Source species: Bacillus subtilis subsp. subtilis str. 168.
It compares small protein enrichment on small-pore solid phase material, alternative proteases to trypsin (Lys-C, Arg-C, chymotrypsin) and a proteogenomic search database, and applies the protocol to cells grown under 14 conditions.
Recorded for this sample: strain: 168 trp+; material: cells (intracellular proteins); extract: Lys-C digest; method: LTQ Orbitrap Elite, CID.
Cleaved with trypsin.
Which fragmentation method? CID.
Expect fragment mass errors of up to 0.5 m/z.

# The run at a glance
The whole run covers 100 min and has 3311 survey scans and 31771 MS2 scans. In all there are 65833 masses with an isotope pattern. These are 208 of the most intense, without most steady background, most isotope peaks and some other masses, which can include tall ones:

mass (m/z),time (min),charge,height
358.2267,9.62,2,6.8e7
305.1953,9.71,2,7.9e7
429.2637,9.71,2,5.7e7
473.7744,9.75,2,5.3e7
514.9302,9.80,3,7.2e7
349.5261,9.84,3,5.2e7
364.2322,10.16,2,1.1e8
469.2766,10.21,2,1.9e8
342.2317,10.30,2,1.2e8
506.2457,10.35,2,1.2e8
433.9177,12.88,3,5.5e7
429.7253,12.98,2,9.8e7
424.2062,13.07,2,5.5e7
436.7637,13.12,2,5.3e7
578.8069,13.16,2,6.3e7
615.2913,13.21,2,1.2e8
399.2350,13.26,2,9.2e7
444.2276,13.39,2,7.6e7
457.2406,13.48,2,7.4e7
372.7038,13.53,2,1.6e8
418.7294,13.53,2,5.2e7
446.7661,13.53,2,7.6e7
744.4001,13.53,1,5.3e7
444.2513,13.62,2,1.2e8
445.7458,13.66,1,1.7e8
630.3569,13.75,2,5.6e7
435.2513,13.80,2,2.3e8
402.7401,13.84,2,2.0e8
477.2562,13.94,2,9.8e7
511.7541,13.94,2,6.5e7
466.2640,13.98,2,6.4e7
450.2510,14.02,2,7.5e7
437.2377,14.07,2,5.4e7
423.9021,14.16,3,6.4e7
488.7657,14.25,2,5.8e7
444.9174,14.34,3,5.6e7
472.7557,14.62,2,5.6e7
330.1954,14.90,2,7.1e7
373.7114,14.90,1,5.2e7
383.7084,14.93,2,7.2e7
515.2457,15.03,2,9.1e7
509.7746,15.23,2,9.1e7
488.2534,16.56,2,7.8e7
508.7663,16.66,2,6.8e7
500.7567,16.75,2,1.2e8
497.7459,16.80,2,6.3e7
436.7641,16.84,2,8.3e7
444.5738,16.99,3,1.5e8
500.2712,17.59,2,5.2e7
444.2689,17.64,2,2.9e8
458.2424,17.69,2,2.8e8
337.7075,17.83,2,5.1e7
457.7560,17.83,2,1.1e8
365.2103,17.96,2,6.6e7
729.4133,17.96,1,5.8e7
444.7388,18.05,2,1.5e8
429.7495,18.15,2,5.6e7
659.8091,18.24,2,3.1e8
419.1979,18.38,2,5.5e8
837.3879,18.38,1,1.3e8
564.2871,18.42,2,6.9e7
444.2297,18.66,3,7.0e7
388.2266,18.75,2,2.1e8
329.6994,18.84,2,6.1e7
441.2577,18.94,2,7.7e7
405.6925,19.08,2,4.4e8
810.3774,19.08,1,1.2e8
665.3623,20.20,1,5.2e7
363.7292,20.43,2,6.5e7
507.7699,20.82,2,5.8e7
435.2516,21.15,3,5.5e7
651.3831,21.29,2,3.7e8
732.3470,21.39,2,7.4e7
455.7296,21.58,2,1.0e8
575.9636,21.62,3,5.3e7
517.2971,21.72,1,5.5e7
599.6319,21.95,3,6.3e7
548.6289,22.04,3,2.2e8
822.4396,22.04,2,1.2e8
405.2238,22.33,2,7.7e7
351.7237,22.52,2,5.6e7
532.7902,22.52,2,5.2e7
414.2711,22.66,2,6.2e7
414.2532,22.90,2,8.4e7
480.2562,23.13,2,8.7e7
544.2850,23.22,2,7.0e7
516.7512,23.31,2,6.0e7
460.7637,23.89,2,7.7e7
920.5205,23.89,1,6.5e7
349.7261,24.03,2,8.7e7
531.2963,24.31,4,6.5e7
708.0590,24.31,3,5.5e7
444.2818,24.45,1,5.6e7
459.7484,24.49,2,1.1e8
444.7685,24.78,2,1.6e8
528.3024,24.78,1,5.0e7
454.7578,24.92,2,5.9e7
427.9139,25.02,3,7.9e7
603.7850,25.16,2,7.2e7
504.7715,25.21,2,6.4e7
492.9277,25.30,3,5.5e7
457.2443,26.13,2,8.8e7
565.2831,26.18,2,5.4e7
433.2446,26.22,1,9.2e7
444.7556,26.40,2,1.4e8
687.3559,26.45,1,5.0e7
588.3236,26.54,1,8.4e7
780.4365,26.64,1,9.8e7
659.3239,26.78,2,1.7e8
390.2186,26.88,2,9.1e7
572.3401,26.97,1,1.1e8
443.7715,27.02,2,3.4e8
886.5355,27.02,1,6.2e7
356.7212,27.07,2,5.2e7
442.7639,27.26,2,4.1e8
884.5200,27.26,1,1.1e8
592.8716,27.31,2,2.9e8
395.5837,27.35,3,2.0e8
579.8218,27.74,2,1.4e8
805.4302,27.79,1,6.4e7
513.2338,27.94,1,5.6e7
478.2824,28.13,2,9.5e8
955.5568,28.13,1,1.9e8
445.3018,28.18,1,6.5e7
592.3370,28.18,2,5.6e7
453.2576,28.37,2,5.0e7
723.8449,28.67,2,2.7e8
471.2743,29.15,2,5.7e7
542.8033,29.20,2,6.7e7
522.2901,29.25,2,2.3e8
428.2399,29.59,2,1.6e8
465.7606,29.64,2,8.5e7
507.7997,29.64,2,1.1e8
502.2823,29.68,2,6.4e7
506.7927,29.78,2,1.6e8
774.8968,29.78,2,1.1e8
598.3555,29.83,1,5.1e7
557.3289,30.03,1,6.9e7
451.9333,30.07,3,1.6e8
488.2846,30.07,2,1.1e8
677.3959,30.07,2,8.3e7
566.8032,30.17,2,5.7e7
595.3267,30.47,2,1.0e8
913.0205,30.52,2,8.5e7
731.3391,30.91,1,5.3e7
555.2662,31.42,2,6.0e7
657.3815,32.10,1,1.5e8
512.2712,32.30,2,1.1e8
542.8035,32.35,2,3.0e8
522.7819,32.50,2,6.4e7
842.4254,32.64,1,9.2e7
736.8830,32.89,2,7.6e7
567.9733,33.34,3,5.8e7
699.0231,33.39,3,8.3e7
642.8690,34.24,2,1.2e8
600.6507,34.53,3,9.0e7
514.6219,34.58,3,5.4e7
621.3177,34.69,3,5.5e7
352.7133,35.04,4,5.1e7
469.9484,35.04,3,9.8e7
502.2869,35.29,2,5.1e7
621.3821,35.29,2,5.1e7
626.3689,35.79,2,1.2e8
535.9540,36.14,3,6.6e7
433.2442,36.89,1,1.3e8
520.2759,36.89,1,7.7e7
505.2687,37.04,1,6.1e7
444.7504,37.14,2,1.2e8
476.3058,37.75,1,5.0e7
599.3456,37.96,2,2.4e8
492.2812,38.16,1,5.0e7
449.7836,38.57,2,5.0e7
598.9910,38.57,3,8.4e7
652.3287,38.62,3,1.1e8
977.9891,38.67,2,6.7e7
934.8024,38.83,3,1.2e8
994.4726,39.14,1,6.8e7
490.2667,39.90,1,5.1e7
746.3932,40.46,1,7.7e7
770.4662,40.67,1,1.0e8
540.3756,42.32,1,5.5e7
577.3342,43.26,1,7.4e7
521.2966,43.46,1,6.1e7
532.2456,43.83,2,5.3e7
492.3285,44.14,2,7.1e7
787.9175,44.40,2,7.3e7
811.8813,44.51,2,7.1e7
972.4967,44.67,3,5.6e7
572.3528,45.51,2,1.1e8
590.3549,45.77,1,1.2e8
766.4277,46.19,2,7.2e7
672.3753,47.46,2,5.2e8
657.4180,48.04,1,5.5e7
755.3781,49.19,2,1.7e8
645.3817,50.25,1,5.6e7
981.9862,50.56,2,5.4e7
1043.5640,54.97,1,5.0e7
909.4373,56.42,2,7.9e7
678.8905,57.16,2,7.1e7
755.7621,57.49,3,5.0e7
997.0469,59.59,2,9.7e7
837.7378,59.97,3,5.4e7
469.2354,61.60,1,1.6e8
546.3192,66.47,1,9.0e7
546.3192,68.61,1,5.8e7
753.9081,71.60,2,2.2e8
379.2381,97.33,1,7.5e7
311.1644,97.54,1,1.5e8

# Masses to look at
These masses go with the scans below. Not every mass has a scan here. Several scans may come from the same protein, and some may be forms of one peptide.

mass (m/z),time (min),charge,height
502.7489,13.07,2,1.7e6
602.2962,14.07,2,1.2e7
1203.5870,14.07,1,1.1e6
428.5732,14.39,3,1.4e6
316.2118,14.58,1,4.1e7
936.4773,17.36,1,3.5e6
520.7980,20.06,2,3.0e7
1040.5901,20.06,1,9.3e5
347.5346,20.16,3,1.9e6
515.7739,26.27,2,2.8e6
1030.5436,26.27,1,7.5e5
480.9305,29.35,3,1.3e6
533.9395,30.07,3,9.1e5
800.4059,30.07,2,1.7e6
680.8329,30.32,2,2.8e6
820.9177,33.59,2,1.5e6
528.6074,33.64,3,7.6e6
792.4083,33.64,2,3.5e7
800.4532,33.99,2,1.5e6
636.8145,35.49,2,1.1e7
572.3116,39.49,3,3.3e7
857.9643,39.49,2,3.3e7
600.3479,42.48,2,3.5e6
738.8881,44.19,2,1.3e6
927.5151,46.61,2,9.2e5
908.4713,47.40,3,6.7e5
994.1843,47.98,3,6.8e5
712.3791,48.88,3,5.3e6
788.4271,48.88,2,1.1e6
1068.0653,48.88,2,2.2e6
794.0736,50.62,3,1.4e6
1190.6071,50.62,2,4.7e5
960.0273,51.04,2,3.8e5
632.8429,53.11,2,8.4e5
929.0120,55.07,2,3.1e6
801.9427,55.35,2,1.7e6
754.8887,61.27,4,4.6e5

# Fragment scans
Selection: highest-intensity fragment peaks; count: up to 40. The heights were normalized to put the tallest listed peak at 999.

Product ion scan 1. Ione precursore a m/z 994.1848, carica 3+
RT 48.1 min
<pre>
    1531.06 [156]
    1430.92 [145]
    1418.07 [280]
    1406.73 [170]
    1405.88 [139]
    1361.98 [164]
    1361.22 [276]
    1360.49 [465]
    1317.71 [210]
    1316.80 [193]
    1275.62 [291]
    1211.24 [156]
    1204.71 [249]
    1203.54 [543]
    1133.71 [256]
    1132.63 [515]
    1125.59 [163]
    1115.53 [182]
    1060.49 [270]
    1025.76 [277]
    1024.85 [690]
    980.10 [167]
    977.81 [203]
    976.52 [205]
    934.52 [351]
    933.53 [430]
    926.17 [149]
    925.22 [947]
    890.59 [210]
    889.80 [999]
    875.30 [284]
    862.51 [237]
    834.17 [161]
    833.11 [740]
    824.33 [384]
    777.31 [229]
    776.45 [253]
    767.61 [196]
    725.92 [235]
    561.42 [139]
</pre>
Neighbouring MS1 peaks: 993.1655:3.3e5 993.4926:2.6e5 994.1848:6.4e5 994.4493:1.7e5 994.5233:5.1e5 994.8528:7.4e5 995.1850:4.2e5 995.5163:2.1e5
Top hit: AVSGGFVEVRPDHVTILAQAAETAEGIDK, probable
Peak assignments: b17^2+ or y25^3+ = 889.80; b18^2+ = 925.22; b16^2+ = 833.11; b20^2+ = 1024.85; y12 = 1203.54; y11 = 1132.63; b27^2+ = 1360.49; y9 = 933.53; b25^2+ = 1275.62; b28^2+ = 1418.07; b21^2+ = 1060.49; y11 M+1 = 1133.71; b15^2+ = 776.45; y12 M+1 = 1204.71; y8 = 862.51; b14^2+ = 725.92; b15-H2O^2+ = 767.61; y13 = 1316.80; y11-NH3 or b22-H2O^2+ = 1115.53; b19-H2O^2+ = 980.10; y15 = 1531.06; y27^2+ = 1405.88; y5 = 561.42

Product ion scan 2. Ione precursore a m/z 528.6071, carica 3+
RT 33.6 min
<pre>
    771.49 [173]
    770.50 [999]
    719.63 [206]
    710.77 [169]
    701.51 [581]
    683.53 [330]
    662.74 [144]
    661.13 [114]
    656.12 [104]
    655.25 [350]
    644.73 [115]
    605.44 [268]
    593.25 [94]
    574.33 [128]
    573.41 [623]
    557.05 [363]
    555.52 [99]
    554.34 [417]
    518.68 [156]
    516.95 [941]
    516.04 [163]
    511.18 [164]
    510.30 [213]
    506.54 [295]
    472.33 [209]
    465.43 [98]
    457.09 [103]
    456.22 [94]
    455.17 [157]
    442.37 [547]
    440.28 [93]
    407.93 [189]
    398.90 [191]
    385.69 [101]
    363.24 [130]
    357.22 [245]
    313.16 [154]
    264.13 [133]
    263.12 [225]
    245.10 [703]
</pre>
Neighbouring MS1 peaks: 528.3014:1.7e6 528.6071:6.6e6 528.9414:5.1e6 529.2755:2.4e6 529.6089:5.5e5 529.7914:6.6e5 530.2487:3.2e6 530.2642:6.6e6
Top hit: HSVMVTDLQTDPLK, secure
Peak assignments: b7 = 770.50; y5 = 573.41; y6 = 701.51; b8^2+ = 442.37; b5 = 554.34; b10^2+ = 557.05; b6 = 655.25; b9^2+ = 506.54; b11-H2O^2+ = 605.44; y3 = 357.22; y4 = 472.33; b13^2+ = 719.63; y7^2+ = 407.93; b7 M+1 = 771.49; y9^2+ = 516.04; b4 = 455.17; b12^2+ = 662.74; y5 M+1 = 574.33; b6 M+1 = 656.12; b7^2+ = 385.69; b5 M+1 = 555.52; y8^2+ = 465.43

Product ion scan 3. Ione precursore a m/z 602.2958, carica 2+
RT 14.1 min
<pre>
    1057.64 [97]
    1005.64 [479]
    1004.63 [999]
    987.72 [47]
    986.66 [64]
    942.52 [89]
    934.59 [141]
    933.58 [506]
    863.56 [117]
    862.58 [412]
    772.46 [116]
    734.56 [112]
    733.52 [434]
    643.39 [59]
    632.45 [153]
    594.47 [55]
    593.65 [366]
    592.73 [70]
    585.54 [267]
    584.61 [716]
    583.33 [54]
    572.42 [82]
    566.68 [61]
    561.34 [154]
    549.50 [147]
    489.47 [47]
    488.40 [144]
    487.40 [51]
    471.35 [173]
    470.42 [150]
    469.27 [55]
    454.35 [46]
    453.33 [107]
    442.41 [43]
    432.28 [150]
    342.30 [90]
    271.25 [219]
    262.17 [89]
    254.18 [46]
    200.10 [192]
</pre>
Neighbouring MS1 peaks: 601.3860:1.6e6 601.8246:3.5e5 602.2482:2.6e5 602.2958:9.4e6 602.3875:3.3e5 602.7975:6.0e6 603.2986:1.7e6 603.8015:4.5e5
Against scan 1, the neutral mass is about 1776.96 Da lighter. The peaks in common include that scan's y5, y8 and y9.
Top hit: AQAAETAEGIDK, secure
Peak assignments: y10 = 1004.63; y9 = 933.58; y10 M+1 = 1005.64; y7 = 733.52; y8 = 862.58; parent-H2O^2+ = 593.65; b3 = 271.25; b2 = 200.10; b5 = 471.35; y5 = 561.34; y6 = 632.45; y4 = 432.28; y9 M+1 = 934.59; y8 M+1 = 863.56; b8 = 772.46; y7 M+1 = 734.56; b5-H2O = 453.33; b11 = 1057.64; b4 = 342.30; b10 = 942.52; y2 = 262.17; b6 = 572.42; y10-H2O = 986.66; b7 = 643.39; y10-H2O M+1 = 987.72; b3-NH3 = 254.18

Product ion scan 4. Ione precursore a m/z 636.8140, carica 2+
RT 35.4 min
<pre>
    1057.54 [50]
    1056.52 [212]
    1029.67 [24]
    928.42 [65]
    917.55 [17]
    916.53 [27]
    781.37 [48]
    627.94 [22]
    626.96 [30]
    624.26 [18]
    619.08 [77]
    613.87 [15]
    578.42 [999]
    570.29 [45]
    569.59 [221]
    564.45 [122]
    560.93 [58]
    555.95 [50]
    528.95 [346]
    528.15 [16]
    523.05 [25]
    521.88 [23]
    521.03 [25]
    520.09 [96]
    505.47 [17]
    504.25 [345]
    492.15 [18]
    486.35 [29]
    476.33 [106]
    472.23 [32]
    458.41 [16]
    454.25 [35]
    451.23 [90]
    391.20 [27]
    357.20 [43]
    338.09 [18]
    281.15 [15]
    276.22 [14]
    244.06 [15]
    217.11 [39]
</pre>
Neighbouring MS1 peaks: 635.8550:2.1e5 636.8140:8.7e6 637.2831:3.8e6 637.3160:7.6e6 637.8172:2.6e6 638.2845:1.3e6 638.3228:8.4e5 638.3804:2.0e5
Top hit: NEITHADFQVV, secure
Peak assignments: b10^2+ = 578.42; b9^2+ = 528.95; b9 = 1056.52; b8 = 928.42; b9 M+1 = 1057.54; b7 = 781.37; b3 = 357.20; y2 = 217.11; y8 = 916.53; b7^2+ = 391.20; y9 = 1029.67; y8 M+1 = 917.55

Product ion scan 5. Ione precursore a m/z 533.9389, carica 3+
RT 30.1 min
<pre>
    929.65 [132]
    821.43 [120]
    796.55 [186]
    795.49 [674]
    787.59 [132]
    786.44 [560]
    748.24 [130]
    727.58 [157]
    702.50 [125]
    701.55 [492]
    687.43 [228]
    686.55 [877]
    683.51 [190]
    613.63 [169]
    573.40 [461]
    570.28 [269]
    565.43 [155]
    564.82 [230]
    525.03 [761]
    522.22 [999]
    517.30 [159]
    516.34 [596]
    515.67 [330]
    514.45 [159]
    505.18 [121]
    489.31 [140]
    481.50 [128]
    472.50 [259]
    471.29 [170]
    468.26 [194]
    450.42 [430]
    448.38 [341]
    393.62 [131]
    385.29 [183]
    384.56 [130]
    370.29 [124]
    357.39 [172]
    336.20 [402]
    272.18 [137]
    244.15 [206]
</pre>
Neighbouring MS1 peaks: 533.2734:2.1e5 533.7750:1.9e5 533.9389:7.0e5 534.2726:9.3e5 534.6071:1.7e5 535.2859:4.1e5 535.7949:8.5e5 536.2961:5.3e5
Relative to scan 2, this peptide measures about 16.00 Da heavier. Recurring here: that scan's y3, y4, y5, y6 and y9^2+. Moved by the same mass, divided by the ion's charge: scan 2's b4 to 471.29, b5 to 570.28, b7 to 786.44, b7^2+ to 393.62, b8^2+ to 450.42.
Top hit: HSVM[Oxidation]VTDLQTDPLK, secure
Peak assignments: b7 = 786.44; y6 = 701.55; y5 = 573.40; b8^2+ = 450.42; b6^2+ = 336.20; y9^2+ = 515.67; b5 = 570.28; y4 = 472.50; b10^2+ = 564.82; y6-H2O = 683.51; y3 = 357.39; b4 = 471.29; b9^2+ = 514.45; b13^2+ = 727.58; y8 = 929.65; b7 M+1 = 787.59; b7^2+ = 393.62; y6 M+1 = 702.50

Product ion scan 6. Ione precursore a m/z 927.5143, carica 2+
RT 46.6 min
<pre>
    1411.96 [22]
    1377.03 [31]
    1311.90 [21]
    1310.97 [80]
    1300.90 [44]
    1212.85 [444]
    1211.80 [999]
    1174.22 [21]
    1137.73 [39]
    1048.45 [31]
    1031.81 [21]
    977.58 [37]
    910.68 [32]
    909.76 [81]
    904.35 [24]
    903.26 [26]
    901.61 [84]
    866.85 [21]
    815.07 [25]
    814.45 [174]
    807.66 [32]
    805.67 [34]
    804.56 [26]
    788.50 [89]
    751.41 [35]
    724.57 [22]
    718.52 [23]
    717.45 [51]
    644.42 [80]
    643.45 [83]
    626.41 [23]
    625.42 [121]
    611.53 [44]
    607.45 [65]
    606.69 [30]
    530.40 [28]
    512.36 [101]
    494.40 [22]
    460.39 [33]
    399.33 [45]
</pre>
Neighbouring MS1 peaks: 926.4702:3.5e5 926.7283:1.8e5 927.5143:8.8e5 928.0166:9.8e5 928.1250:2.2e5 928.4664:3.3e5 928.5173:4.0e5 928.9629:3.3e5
Top hit: LLSETVPNVIAGSISPEK, probable
Peak assignments: y12 = 1211.80; y12 M+1 = 1212.85; y16^2+ = 814.45; b6-H2O = 625.42; y8 = 788.50; y9 = 901.61; b6 = 643.45; y13 = 1310.97; y7 = 717.45; b11 = 1137.73; y4 = 460.39; y7 M+1 = 718.52; y14 = 1411.96; y13 M+1 = 1311.90

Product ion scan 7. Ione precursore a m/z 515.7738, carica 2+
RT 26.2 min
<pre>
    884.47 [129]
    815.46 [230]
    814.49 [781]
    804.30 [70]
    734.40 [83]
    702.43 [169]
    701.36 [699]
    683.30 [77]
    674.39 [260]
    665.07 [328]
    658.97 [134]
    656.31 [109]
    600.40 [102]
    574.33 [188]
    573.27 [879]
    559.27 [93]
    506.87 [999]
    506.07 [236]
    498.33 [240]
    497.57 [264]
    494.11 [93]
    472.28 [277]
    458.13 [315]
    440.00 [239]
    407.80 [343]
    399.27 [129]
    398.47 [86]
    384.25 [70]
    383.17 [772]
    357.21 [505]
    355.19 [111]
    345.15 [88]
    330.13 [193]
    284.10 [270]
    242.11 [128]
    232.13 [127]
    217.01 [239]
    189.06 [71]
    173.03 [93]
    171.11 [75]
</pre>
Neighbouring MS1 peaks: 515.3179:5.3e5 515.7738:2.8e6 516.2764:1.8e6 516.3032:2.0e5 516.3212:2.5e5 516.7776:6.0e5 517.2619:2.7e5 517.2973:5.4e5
Against scan 2, the neutral mass is about 553.27 Da lighter. Recurring here: that scan's y3, y4, y5, y6 and y7^2+. Shifted by that mass: that scan's b7 to 217.01 (b2 here).
Top hit: TDLQTDPLK, secure
Peak assignments: parent-H2O^2+ = 506.87; y5 = 573.27; y7 = 814.49; y6 = 701.36; y3 = 357.21; y7^2+ = 407.80; b4 = 458.13; y4 = 472.28; b6 = 674.39; b2 = 217.01; y7 M+1 = 815.46; b3 = 330.13; y5 M+1 = 574.33; y6 M+1 = 702.43; b8 = 884.47; y2-H2O = 242.11; b6-H2O = 656.31; b5 = 559.27; y6-H2O = 683.30; a2 = 189.06

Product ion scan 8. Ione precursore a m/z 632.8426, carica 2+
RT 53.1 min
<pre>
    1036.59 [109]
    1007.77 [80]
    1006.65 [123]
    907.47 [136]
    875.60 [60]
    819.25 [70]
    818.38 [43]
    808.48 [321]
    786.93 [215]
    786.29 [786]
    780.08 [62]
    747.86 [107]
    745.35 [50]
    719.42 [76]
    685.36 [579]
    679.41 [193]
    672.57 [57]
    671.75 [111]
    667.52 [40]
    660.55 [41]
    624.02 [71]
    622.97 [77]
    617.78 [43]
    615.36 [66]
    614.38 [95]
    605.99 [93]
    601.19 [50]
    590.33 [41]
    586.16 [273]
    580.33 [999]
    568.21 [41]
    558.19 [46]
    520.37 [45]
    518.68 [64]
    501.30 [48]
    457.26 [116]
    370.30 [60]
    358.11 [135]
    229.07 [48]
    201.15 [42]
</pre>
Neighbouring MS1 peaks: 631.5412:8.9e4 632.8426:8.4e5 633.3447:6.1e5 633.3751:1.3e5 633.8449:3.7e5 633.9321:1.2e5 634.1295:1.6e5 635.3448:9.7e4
Top hit: DIEVEVPIHLT, secure
Peak assignments: y5 = 580.33; b6 = 685.36; y7 = 808.48; b5 = 586.16; y6 = 679.41; y8 = 907.47; b3 = 358.11; b4 = 457.26; y9 = 1036.59; y3 = 370.30; b2 = 229.07; a5 = 558.19; a2 = 201.15; b5-H2O = 568.21

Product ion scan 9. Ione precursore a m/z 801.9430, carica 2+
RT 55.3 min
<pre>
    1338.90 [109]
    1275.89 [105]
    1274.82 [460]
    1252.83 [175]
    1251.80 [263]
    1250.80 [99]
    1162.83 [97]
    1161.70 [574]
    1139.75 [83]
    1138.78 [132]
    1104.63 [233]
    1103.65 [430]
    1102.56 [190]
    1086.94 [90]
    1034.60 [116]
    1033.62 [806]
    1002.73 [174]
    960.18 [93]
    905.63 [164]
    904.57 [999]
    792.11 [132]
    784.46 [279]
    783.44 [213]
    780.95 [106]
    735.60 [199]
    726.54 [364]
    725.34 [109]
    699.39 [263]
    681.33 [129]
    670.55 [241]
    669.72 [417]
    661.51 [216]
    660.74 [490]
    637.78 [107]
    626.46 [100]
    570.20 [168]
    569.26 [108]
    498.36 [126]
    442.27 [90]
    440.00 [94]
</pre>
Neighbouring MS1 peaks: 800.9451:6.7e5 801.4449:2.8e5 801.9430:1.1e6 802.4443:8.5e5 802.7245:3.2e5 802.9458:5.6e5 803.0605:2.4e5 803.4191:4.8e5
Top hit: N[Deamidated]GGVLQQ[Deamidated]PLYALTVK, favoured
Peak assignments: y8 = 904.57; y9 = 1033.62; y10 = 1161.70; y11 = 1274.82; b7 = 699.39; y14-H2O^2+ = 735.60; b6 = 570.20; y8 M+1 = 905.63; b7-H2O = 681.33; y9 M+1 = 1034.60; y11 M+1 = 1275.89; y10 M+1 = 1162.83; b5 = 442.27

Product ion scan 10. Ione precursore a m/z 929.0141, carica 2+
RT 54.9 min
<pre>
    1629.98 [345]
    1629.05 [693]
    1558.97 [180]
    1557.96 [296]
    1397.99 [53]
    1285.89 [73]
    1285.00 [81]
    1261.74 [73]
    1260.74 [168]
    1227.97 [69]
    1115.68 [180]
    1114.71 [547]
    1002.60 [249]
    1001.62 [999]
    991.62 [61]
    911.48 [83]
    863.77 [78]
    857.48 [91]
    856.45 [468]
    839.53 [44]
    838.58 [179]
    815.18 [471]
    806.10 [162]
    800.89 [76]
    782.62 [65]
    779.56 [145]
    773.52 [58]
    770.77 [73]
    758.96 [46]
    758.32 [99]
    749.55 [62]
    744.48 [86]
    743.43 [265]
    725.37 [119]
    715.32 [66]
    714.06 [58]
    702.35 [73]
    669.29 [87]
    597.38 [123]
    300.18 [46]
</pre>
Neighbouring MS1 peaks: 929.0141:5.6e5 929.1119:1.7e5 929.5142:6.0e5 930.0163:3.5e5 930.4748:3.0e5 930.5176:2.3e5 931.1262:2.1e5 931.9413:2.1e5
Top hit: AESGDLGILPGHIPTVAPL, secure
Peak assignments: y10 = 1001.62; b17 = 1629.05; y11 = 1114.71; b17^2+ = 815.18; b9 = 856.45; b17 M+1 = 1629.98; b16 = 1557.96; b8 = 743.43; y10 M+1 = 1002.60; y11 M+1 = 1115.68; b16 M+1 = 1558.97; b9-H2O = 838.58; b13 = 1260.74; b17-H2O^2+ = 806.10; b16^2+ = 779.56; y6 = 597.38; b8-H2O = 725.37; b9 M+1 = 857.48; b8 M+1 = 744.48; y13 = 1285.00; b18^2+ = 863.77; y13 M+1 = 1285.89; b13 M+1 = 1261.74; y12 = 1227.97; a8 = 715.32; y14 = 1397.99; y3 = 300.18; b9-H2O M+1 = 839.53

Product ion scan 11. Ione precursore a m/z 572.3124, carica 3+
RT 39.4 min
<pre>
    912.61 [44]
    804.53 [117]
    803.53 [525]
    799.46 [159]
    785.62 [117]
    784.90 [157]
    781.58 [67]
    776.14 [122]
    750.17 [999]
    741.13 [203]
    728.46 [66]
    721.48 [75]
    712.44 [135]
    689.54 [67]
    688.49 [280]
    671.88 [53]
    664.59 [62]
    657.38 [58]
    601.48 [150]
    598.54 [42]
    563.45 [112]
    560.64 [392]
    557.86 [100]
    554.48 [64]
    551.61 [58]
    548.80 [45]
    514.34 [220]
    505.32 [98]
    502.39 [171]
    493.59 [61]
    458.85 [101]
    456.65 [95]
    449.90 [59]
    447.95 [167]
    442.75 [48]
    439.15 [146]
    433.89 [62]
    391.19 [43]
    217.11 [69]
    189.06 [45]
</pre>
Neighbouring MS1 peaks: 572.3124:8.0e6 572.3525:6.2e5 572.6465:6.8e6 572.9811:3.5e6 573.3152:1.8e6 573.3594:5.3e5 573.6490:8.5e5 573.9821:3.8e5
Top hit: DTGNKPVSLDSVELIK, secure
Peak assignments: y14^2+ = 750.17; y7 = 803.53; y6 = 688.49; b10^2+ = 514.34; y14-H2O^2+ = 741.13; y4 = 502.39; b9-H2O^2+ = 447.95; b8 = 799.46; b15^2+ = 784.90; y5 = 601.48; b7 = 712.44; b15-H2O^2+ = 776.14; y7 M+1 = 804.53; y8^2+ = 458.85; b11^2+ = 557.86; b10-H2O^2+ = 505.32; b9^2+ = 456.65; y13^2+ = 721.48; b2 = 217.11; y6 M+1 = 689.54; b14^2+ = 728.46; y12^2+ = 664.59; y8-H2O^2+ = 449.90; b13^2+ = 671.88; b11-H2O^2+ = 548.80; a2 = 189.06; b9 = 912.61; b12-H2O^2+ = 598.54

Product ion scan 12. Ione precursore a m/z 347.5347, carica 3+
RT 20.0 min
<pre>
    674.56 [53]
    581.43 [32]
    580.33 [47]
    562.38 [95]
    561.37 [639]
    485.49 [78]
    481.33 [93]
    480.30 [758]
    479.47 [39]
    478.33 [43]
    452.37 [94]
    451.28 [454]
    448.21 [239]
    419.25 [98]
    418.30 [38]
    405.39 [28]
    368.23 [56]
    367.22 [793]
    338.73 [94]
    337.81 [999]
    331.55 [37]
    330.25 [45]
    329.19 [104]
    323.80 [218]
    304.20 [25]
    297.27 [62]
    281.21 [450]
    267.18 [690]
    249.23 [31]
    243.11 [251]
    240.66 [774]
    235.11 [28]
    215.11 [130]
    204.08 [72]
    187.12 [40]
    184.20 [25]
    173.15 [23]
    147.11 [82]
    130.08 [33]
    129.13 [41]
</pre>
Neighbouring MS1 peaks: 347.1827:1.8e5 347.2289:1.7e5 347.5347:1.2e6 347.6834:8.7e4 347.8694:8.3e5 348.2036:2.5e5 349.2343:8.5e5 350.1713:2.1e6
Top hit: GHVPGIIYGK, secure
Peak assignments: b7^2+ = 337.81; y3 = 367.22; y4^2+ = 240.66; y4 = 480.30; b6 = 561.37; b6^2+ = 281.21; b5 = 448.21; b8^2+ = 419.25; b6 M+1 = 562.38; y4 M+1 = 481.33; y1 = 147.11; y2 = 204.08; y5^2+ = 297.27; y3 M+1 = 368.23; b7 = 674.56; y1-H2O = 129.13; y3^2+ = 184.20

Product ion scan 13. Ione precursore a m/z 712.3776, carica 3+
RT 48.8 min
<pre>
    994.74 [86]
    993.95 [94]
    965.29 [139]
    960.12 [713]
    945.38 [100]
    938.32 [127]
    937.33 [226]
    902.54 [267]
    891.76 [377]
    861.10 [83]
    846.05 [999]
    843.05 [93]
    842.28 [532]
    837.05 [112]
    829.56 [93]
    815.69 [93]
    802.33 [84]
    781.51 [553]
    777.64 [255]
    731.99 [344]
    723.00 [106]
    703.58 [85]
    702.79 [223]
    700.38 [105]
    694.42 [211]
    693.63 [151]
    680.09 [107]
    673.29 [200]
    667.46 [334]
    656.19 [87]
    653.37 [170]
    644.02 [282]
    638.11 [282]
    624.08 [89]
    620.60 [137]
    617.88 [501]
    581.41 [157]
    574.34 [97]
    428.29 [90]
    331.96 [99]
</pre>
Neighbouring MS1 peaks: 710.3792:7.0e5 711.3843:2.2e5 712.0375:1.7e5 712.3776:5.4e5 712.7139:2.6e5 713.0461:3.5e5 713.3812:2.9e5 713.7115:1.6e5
Top hit: SEDIEVEVPIHLTGEAIGVK, secure
Peak assignments: y16^2+ = 846.05; y18^2+ = 960.12; y15^2+ = 781.51; y12^2+ = 617.88; y14^2+ or b13^2+ = 731.99; y13^2+ = 667.46; y17^2+ = 902.54; y7 or b6 = 673.29; b13-H2O^2+ or y14-H2O^2+ = 723.00; b18^2+ = 945.38; b3 = 331.96; b5 = 574.34; b7 = 802.33

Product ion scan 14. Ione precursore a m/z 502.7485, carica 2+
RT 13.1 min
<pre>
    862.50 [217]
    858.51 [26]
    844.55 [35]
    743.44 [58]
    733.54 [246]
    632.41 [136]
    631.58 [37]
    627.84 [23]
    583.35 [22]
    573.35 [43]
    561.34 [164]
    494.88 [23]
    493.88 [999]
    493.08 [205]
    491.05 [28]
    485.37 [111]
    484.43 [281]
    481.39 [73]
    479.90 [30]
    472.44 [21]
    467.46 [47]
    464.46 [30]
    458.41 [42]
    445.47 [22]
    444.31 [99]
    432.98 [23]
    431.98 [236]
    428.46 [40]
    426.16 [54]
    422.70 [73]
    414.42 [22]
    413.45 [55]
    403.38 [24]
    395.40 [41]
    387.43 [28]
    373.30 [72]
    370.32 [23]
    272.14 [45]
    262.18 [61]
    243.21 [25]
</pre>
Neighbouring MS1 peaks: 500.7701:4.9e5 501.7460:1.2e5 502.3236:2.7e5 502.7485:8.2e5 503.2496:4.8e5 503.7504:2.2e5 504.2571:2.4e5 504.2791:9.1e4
Against scan 3, the neutral mass is about 199.09 Da lighter. Recurring here: scan 3's y2, y5, y6, y7 and y8. Moved by the same mass: scan 3's b5 to 272.14 (b3 here), b6 to 373.30 (b4 here), b7 to 444.31 (b5 here), b8 to 573.35 (b6 here), b10 to 743.44 (b8 here).
Top hit: AAETAEGIDK, secure
Peak assignments: parent-H2O^2+ = 493.88; y7 = 733.54; y8^2+ = 431.98; y8 = 862.50; y5 = 561.34; y6 = 632.41; b5 = 444.31; b4 = 373.30; y2 = 262.18; b8 = 743.44; b3 = 272.14; b6 = 573.35; y8-H2O = 844.55; b9 = 858.51; b5 M+1 = 445.47

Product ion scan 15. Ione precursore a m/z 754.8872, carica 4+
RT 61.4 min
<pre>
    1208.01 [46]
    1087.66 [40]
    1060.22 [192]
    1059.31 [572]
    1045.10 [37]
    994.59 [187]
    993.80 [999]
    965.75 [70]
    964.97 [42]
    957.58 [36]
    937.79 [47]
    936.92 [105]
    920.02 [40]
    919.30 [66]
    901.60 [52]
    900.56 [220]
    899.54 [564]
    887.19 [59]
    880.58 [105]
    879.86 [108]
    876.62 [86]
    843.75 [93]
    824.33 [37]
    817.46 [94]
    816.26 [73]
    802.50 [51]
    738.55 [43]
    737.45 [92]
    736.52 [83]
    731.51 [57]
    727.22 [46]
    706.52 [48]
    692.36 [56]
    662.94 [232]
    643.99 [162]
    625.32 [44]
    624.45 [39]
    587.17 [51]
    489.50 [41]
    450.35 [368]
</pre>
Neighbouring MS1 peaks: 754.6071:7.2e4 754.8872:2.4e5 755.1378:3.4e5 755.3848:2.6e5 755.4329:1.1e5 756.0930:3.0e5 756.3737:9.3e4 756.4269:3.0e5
Top hit: VSHLPDDQFLDHIIQLGGMPAELVENK isolated at M+1, probable
Peak assignments: b18^2+ = 993.80; b19^2+ = 1059.31; y8 = 899.54; y8^2+ = 450.35; b18^3+ = 662.94; y8 M+1 = 900.56; b17^3+ = 643.99; b15^2+ = 879.86; b16^2+ = 936.92; b14^2+ = 816.26; y6 = 731.51; y7 = 802.50; b17^2+ = 964.97; y10 = 1087.66

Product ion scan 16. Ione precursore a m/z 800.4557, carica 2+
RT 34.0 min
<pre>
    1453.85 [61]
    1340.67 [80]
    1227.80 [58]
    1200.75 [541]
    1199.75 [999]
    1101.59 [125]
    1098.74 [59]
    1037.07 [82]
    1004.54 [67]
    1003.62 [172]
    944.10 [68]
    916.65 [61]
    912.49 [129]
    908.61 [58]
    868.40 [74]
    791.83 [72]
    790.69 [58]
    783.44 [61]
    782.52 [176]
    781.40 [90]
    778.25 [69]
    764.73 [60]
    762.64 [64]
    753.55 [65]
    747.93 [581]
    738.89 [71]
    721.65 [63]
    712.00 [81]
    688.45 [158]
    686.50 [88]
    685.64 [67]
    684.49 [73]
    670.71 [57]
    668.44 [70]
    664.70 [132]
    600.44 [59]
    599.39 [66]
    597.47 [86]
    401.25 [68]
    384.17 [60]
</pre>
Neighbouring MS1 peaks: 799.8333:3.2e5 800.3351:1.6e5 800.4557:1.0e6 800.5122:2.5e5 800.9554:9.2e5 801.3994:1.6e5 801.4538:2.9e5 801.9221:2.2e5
Against scan 11, this peptide measures about 115.02 Da lighter. The peaks in common include that scan's y6, y12^2+ and y13^2+. Moved by the same mass: scan 11's b7 to 597.47 (b6 here), b8 to 684.49 (b7 here).
Top hit: TGNKPVSLDSVELIK, secure
Peak assignments: y11 = 1199.75; y11 M+1 = 1200.75; y9 = 1003.62; y6 = 688.45; y12^2+ = 664.70; b9 = 912.49; b6 = 597.47; b13 = 1340.67; b7 = 684.49; b4 = 401.25; y9 M+1 = 1004.54; y13^2+ = 721.65; y8 = 916.65; b14 = 1453.85; b4-NH3 = 384.17; b11 = 1098.74; b12 = 1227.80

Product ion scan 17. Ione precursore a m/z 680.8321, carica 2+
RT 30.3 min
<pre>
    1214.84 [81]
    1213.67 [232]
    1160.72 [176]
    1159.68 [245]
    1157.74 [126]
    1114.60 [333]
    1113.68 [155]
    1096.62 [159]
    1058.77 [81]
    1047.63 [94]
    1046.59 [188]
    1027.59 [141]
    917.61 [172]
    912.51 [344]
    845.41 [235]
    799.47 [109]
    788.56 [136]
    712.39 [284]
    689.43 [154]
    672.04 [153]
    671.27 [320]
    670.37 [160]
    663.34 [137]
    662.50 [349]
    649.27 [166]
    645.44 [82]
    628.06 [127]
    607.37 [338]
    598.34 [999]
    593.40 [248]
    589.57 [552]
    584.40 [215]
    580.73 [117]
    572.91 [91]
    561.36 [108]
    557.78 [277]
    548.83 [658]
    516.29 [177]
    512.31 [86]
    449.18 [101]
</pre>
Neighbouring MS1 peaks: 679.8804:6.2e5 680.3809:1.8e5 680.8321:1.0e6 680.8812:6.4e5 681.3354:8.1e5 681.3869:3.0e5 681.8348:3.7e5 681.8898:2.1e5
Relative to scan 11, the neutral mass is about 354.27 Da lighter. Shared peaks include that scan's b7, b8, b9 and b11^2+. Shifted by that mass, divided by the ion's charge: that scan's b15^2+ to 607.37 (b12^2+ here), y7 to 449.18 (y4 here), y14^2+ to 572.91 (y11^2+ here).
Top hit: DTGNKPVSLDSVE, secure
Peak assignments: b9 = 912.51; b12^2+ = 607.37; b11 = 1114.60; b7 = 712.39; b11^2+ = 557.78; y8 = 845.41; b12 = 1213.67; b5 = 516.29; y6 = 649.27; b11-H2O = 1096.62; b10 = 1027.59; b8 = 799.47; y4 = 449.18; y11^2+ = 572.91; b12 M+1 = 1214.84

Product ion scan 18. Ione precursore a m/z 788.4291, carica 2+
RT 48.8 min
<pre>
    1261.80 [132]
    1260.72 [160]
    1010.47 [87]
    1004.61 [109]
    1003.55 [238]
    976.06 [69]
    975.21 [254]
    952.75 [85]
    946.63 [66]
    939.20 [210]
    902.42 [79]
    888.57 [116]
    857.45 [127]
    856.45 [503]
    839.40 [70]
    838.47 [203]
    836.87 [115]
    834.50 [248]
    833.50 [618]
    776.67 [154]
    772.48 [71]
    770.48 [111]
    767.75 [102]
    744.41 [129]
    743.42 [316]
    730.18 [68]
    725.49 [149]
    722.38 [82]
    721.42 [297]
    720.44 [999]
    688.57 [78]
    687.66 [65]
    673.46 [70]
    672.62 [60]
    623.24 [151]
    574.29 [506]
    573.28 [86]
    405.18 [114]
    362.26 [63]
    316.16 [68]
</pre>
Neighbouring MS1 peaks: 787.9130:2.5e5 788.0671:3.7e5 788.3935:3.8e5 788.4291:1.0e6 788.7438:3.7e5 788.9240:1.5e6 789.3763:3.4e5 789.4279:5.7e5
Compared with scan 10, the neutral mass is about 281.17 Da lighter. The peaks in common include scan 10's b8, b9 and b13. Moved by the same mass: that scan's y6 to 316.16 (y3 here), y10 to 720.44 (y7 here), y11 to 833.50 (y8 here), y12 to 946.63 (y9 here), y13 to 1003.55 (y10 here).
Top hit: AESGDLGILPGHIPTV, probable
Peak assignments: y7 = 720.44; y8 = 833.50; b12^2+ = 574.29; b9 = 856.45; b8 = 743.42; y7 M+1 = 721.42; y8 M+1 = 834.50; y10 = 1003.55; b9-H2O = 838.47; b13 = 1260.72; y6 = 623.24; b13 M+1 = 1261.80; b8 M+1 = 744.41; b9 M+1 = 857.45; y10 M+1 = 1004.61; b11 = 1010.47; b6 = 573.28; y14^2+ = 688.57; b9-H2O M+1 = 839.40; y3 = 316.16; y9 = 946.63

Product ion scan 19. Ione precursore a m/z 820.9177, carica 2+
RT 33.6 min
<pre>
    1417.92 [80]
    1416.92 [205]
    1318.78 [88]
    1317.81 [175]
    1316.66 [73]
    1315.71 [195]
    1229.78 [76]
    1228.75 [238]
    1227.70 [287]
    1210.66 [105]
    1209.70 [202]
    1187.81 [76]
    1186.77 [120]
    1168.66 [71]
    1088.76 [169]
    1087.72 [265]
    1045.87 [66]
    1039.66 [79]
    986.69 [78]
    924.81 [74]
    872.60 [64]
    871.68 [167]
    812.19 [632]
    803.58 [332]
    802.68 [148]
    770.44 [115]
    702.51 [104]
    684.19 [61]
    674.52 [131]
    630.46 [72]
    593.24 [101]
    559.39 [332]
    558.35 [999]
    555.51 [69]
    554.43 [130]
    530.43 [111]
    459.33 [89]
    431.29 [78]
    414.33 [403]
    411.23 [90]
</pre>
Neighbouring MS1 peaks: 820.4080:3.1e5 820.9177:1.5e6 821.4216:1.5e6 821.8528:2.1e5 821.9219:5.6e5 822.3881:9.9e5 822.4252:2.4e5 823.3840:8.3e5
Top hit: none found

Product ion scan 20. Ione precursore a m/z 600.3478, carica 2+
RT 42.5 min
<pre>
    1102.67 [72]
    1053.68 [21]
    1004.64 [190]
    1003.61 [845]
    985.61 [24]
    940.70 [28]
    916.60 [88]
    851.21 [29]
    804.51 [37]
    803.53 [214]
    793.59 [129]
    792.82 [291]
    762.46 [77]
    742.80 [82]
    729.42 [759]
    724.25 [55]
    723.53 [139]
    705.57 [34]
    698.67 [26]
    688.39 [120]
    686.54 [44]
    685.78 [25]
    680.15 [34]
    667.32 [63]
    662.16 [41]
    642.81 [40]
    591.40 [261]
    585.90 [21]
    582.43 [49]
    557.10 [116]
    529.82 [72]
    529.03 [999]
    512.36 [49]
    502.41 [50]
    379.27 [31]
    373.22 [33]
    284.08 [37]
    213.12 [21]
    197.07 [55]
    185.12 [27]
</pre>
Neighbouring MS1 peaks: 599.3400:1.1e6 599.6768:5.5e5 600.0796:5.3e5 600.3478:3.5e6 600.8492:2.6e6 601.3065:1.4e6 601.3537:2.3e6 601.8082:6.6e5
Against scan 16, the neutral mass is about 400.22 Da lighter. The peaks in common include that scan's y6, y8 and y9. Moved by the same mass: scan 16's b6 to 197.07 (b2 here), b7 to 284.08 (b3 here), b9 to 512.36 (b5 here), b14 to 1053.68 (b10 here).
Top hit: PVSLDSVELIK, secure
Peak assignments: y9 = 1003.61; parent-H2O^2+ = 591.40; y7 = 803.53; y9 M+1 = 1004.64; y6 = 688.39; y8 = 916.60; y10 = 1102.67; b2 = 197.07; y4 = 502.41; b5 = 512.36; b3 = 284.08; y7 M+1 = 804.51; y3 = 373.22; b4-H2O = 379.27; y9-H2O = 985.61; b10 = 1053.68

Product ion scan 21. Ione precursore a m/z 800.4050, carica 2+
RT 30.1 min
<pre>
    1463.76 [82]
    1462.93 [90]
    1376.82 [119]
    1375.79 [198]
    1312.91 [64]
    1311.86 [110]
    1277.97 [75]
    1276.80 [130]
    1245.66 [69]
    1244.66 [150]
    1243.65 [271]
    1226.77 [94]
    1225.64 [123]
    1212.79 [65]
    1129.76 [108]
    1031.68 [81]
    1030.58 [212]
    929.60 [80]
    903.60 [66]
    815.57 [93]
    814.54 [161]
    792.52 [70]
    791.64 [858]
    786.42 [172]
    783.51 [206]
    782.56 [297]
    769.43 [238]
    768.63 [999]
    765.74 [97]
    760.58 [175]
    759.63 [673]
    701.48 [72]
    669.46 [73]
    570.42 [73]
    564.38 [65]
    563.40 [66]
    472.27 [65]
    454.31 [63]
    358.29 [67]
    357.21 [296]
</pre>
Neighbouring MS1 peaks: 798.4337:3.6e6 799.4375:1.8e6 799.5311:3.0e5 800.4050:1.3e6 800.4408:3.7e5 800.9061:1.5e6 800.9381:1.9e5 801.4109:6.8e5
Same neutral mass as scan 5, in a different charge state and at about the same time. Recurring here: scan 5's b5, b7, y3, y4, y6 and y8.
Top hit: HSVM[Oxidation]VTDLQTDPLK, secure
Peak assignments: parent-H2O^2+ = 791.64; y3 = 357.21; b11 = 1243.65; y9 = 1030.58; y12 = 1375.79; b7 = 786.42; y7 = 814.54; b11 M+1 = 1244.66; y11 = 1276.80; b11-H2O = 1225.64; y12 M+1 = 1376.82; y10 = 1129.76; b11-H2O M+1 = 1226.77; y7 M+1 = 815.57; y13 = 1462.93; y13 M+1 = 1463.76; y9 M+1 = 1031.68; y8 = 929.60; y11 M+1 = 1277.97; b5 = 570.42; y6 = 701.48; y3 M+1 = 358.29; y4 = 472.27; y4-H2O = 454.31

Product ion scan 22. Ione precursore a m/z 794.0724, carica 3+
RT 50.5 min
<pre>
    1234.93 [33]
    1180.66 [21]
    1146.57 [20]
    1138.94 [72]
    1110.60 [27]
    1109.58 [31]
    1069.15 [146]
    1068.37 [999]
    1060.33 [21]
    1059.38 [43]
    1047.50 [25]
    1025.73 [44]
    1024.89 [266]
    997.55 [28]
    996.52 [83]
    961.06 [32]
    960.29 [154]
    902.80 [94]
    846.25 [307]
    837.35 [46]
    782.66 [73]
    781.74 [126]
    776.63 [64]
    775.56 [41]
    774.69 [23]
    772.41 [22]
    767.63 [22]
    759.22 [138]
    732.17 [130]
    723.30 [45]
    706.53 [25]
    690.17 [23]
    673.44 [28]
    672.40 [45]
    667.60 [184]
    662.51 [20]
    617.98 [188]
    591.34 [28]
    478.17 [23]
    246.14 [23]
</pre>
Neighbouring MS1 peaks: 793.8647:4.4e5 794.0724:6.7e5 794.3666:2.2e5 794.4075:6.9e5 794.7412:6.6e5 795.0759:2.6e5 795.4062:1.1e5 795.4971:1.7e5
Compared with scan 13, the neutral mass is about 245.08 Da heavier. The peaks in common include that scan's y12^2+, y13^2+, y15^2+, y16^2+, y17^2+ and y18^2+. Moved by the same mass: that scan's b7 to 1047.50 (b9 here).
Top hit: NMSEDIEVEVPIHLTGEAIGVK, secure
Peak assignments: y20^2+ or b20^2+ = 1068.37; y16^2+ = 846.25; y10 or y19^2+ = 1024.89; y12^2+ = 617.98; y13^2+ = 667.60; y18^2+ = 960.29; y14^2+ = 732.17; y15^2+ = 781.74; y17^2+ = 902.80; b6-H2O = 672.40; y12 = 1234.93; b9 = 1047.50; y8 = 774.69; b10 = 1146.57

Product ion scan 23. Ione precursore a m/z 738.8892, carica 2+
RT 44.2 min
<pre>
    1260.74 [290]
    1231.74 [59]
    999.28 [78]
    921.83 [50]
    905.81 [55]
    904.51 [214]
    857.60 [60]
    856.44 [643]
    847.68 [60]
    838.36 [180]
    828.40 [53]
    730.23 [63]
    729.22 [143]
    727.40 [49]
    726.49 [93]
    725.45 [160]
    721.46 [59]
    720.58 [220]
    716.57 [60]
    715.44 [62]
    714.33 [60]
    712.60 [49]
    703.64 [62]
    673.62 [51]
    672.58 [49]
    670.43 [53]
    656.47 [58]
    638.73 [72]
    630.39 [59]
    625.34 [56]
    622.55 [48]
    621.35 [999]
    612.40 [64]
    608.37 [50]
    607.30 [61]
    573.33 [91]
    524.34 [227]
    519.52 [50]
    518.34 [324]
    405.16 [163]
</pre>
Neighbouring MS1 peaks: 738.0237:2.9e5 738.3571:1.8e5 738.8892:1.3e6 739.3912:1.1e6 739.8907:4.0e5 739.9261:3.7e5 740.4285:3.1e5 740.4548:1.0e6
Compared with scan 18, the neutral mass is about 99.08 Da lighter. Shared peaks include that scan's b6, b9 and b13. Moved by the same mass: that scan's y6 to 524.34 (y5 here), y7 to 621.35 (y6 here), y9 to 847.68 (y8 here), y10 to 904.51 (y9 here).
Top hit: AESGDLGILPGHIPT, secure
Peak assignments: y6 = 621.35; b9 = 856.44; b13 = 1260.74; y5 = 524.34; y9 = 904.51; b9-H2O = 838.36; b8-H2O = 725.45; b8-H2O M+1 = 726.49; b6 = 573.33; b7-H2O = 612.40; y14^2+ = 703.64; a8 = 715.44; y8 = 847.68; b9 M+1 = 857.60; b7 = 630.39

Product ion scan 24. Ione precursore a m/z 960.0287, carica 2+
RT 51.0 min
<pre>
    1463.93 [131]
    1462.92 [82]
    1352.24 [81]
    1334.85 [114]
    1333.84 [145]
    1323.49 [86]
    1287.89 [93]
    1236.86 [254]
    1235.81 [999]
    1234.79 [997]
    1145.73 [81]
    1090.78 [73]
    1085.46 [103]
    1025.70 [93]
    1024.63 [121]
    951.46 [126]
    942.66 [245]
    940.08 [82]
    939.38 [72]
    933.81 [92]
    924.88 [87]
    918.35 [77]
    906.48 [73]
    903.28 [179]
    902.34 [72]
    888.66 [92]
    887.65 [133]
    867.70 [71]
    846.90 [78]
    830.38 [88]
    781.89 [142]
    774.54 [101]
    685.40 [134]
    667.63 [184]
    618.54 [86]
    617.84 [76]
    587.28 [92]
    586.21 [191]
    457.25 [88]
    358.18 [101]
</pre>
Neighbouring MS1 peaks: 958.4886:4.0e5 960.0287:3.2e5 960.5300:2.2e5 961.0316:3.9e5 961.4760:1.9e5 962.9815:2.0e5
Against scan 13, this peptide measures about 216.07 Da lighter. The peaks in common include that scan's y12^2+ and y13^2+. Shifted by that mass: that scan's b5 to 358.18 (b3 here), b7 to 586.21 (b5 here).
Top hit: DIEVEVPIHLTGEAIGVK, probable
Peak assignments: y12 = 1234.79; b5 = 586.21; y13^2+ = 667.63; y13 = 1333.84; b6 = 685.40; y9 = 887.65; y10 = 1024.63; y13 M+1 = 1334.85; y8 = 774.54; b3 = 358.18; y10 M+1 = 1025.70; b5 M+1 = 587.28; y9 M+1 = 888.66; b4 = 457.25; y14 = 1462.92; b10 = 1145.73; y12^2+ = 617.84; a8 = 867.70

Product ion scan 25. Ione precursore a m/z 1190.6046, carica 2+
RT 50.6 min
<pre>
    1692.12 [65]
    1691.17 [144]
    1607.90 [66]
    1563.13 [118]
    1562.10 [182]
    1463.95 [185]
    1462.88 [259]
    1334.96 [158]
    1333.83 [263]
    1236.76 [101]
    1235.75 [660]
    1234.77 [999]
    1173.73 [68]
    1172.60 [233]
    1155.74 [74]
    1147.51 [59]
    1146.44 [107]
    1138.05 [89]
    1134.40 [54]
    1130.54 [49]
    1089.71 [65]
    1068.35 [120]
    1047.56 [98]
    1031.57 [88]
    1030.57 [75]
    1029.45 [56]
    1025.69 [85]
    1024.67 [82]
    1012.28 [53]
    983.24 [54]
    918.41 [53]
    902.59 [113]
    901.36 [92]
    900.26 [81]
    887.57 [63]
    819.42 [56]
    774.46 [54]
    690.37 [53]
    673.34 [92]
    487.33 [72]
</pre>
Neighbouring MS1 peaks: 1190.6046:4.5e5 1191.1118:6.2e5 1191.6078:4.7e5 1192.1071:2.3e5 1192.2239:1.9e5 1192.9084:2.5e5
The same neutral mass as scan 22, at another charge and at about the same time. Shared peaks include scan 22's b9, b10, y8, y12 and y17^2+.
Top hit: NMSEDIEVEVPIHLTGEAIGVK, secure
Peak assignments: y12 = 1234.77; y12 M+1 = 1235.75; y13 = 1333.83; y14 = 1462.88; y14 M+1 = 1463.95; y15 = 1562.10; y13 M+1 = 1334.96; y16 = 1691.17; y20^2+ or b20^2+ = 1068.35; y15 M+1 = 1563.13; y17^2+ = 902.59; b10 = 1146.44; b9 = 1047.56; b8-NH3 = 901.36; y7 or b6-NH3 = 673.34; y10 = 1024.67; b8-H2O = 900.26; b9-NH3 = 1030.57; y5 = 487.33; y16 M+1 = 1692.12; y9 = 887.57; b10 M+1 = 1147.51; b9-H2O = 1029.45; b7 = 819.42; y8 = 774.46; b18^2+ = 983.24; b6 = 690.37; b8 = 918.41

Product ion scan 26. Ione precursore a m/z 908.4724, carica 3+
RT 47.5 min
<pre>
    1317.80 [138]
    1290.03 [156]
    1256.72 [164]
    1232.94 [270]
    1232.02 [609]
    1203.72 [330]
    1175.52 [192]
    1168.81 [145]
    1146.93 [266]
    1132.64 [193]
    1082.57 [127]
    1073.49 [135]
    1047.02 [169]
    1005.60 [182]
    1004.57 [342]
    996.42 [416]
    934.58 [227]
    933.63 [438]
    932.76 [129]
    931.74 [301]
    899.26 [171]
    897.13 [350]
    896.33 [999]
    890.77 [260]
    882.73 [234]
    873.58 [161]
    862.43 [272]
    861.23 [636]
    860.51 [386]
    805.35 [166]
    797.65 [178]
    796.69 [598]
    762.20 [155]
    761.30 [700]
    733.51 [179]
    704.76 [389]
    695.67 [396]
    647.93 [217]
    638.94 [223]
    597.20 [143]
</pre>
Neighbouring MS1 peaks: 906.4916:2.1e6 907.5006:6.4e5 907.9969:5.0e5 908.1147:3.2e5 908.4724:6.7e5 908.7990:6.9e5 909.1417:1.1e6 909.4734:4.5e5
Compared with scan 1, this peptide measures about 257.14 Da lighter. Recurring here: scan 1's y9, y11 and y12. Moved by the same mass, divided by the ion's charge: that scan's b15^2+ to 647.93 (b12^2+ here), b16^2+ to 704.76 (b13^2+ here), b18^2+ to 796.69 (b15^2+ here), b20^2+ to 896.33 (b17^2+ here), b21^2+ to 931.74 (b18^2+ here).
Top hit: GGFVEVRPDHVTILAQAAETAEGIDK, secure
Peak assignments: b17^2+ = 896.33; b14^2+ = 761.30; y23^2+ or b24^2+ = 1232.02; b15^2+ = 796.69; y9 = 933.63; b19^2+ = 996.42; b13-H2O^2+ = 695.67; b13^2+ = 704.76; b16^2+ = 860.51; y10 = 1004.57; y12 = 1203.72; b18^2+ = 931.74; b22^2+ = 1146.93; y9 M+1 = 934.58; b12^2+ = 647.93; y11 = 1132.64; y10 M+1 = 1005.60; y7 = 733.51; b20^2+ = 1047.02

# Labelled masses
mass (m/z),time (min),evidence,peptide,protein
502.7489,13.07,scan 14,AAETAEGIDK,atpC
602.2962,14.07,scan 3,AQAAETAEGIDK,atpC
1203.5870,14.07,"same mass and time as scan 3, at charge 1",AQAAETAEGIDK,atpC
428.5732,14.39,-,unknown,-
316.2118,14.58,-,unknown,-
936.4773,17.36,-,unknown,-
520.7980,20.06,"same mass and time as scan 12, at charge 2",GHVPGIIYGK,ctc
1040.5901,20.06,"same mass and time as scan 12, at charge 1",GHVPGIIYGK,ctc
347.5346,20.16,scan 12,GHVPGIIYGK,ctc
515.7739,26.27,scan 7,TDLQTDPLK,ctc
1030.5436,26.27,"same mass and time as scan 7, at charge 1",TDLQTDPLK,ctc
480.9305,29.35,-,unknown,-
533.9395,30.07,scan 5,HSVM[Oxidation]VTDLQTDPLK,ctc
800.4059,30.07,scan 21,HSVM[Oxidation]VTDLQTDPLK,ctc
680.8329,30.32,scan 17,DTGNKPVSLDSVE,ctc
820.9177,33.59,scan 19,unknown,-
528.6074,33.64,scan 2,HSVMVTDLQTDPLK,ctc
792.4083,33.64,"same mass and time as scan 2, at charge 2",HSVMVTDLQTDPLK,ctc
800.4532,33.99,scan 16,TGNKPVSLDSVELIK,ctc
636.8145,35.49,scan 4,NEITHADFQVV,ctc
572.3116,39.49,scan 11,DTGNKPVSLDSVELIK,ctc
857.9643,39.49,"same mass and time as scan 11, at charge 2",DTGNKPVSLDSVELIK,ctc
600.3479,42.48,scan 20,PVSLDSVELIK,ctc
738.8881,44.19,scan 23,AESGDLGILPGHIPT,atpC
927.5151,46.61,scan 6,LLSETVPNVIAGSISPEK,fmt
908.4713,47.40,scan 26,GGFVEVRPDHVTILAQAAETAEGIDK,atpC
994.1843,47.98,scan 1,AVSGGFVEVRPDHVTILAQAAETAEGIDK,atpC
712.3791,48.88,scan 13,SEDIEVEVPIHLTGEAIGVK,ctc
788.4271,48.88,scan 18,AESGDLGILPGHIPTV,atpC
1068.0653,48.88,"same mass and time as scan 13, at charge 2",SEDIEVEVPIHLTGEAIGVK,ctc
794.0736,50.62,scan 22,NMSEDIEVEVPIHLTGEAIGVK,ctc
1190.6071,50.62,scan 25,NMSEDIEVEVPIHLTGEAIGVK,ctc
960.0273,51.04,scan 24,DIEVEVPIHLTGEAIGVK,ctc
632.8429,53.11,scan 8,DIEVEVPIHLT,ctc
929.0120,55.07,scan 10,AESGDLGILPGHIPTVAPL,atpC
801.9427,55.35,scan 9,N[Deamidated]GGVLQQ[Deamidated]PLYALTVK (uncertain),"ctc, if the peptide is right"
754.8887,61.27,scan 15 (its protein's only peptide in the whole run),VSHLPDDQFLDHIIQLGGMPAELVENK isolated at M+1,srfAD (rests on one peptide)

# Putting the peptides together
- Scans 1, 3, 10, 14, 18, 23 and 26: 7 peptides of ATP synthase epsilon chain (atpC, P37812). These scans cover residues 27-45 and 62-90 of its 132 residues.
- Scans 2, 4, 5, 7, 8, 11, 12, 13, 16, 17, 20, 21, 22, 24 and 25: 12 peptides of General stress protein Ctc (ctc, P14194). These scans cover residues 24-49 and 69-115 of its 204 residues. Scan 9 may belong here too.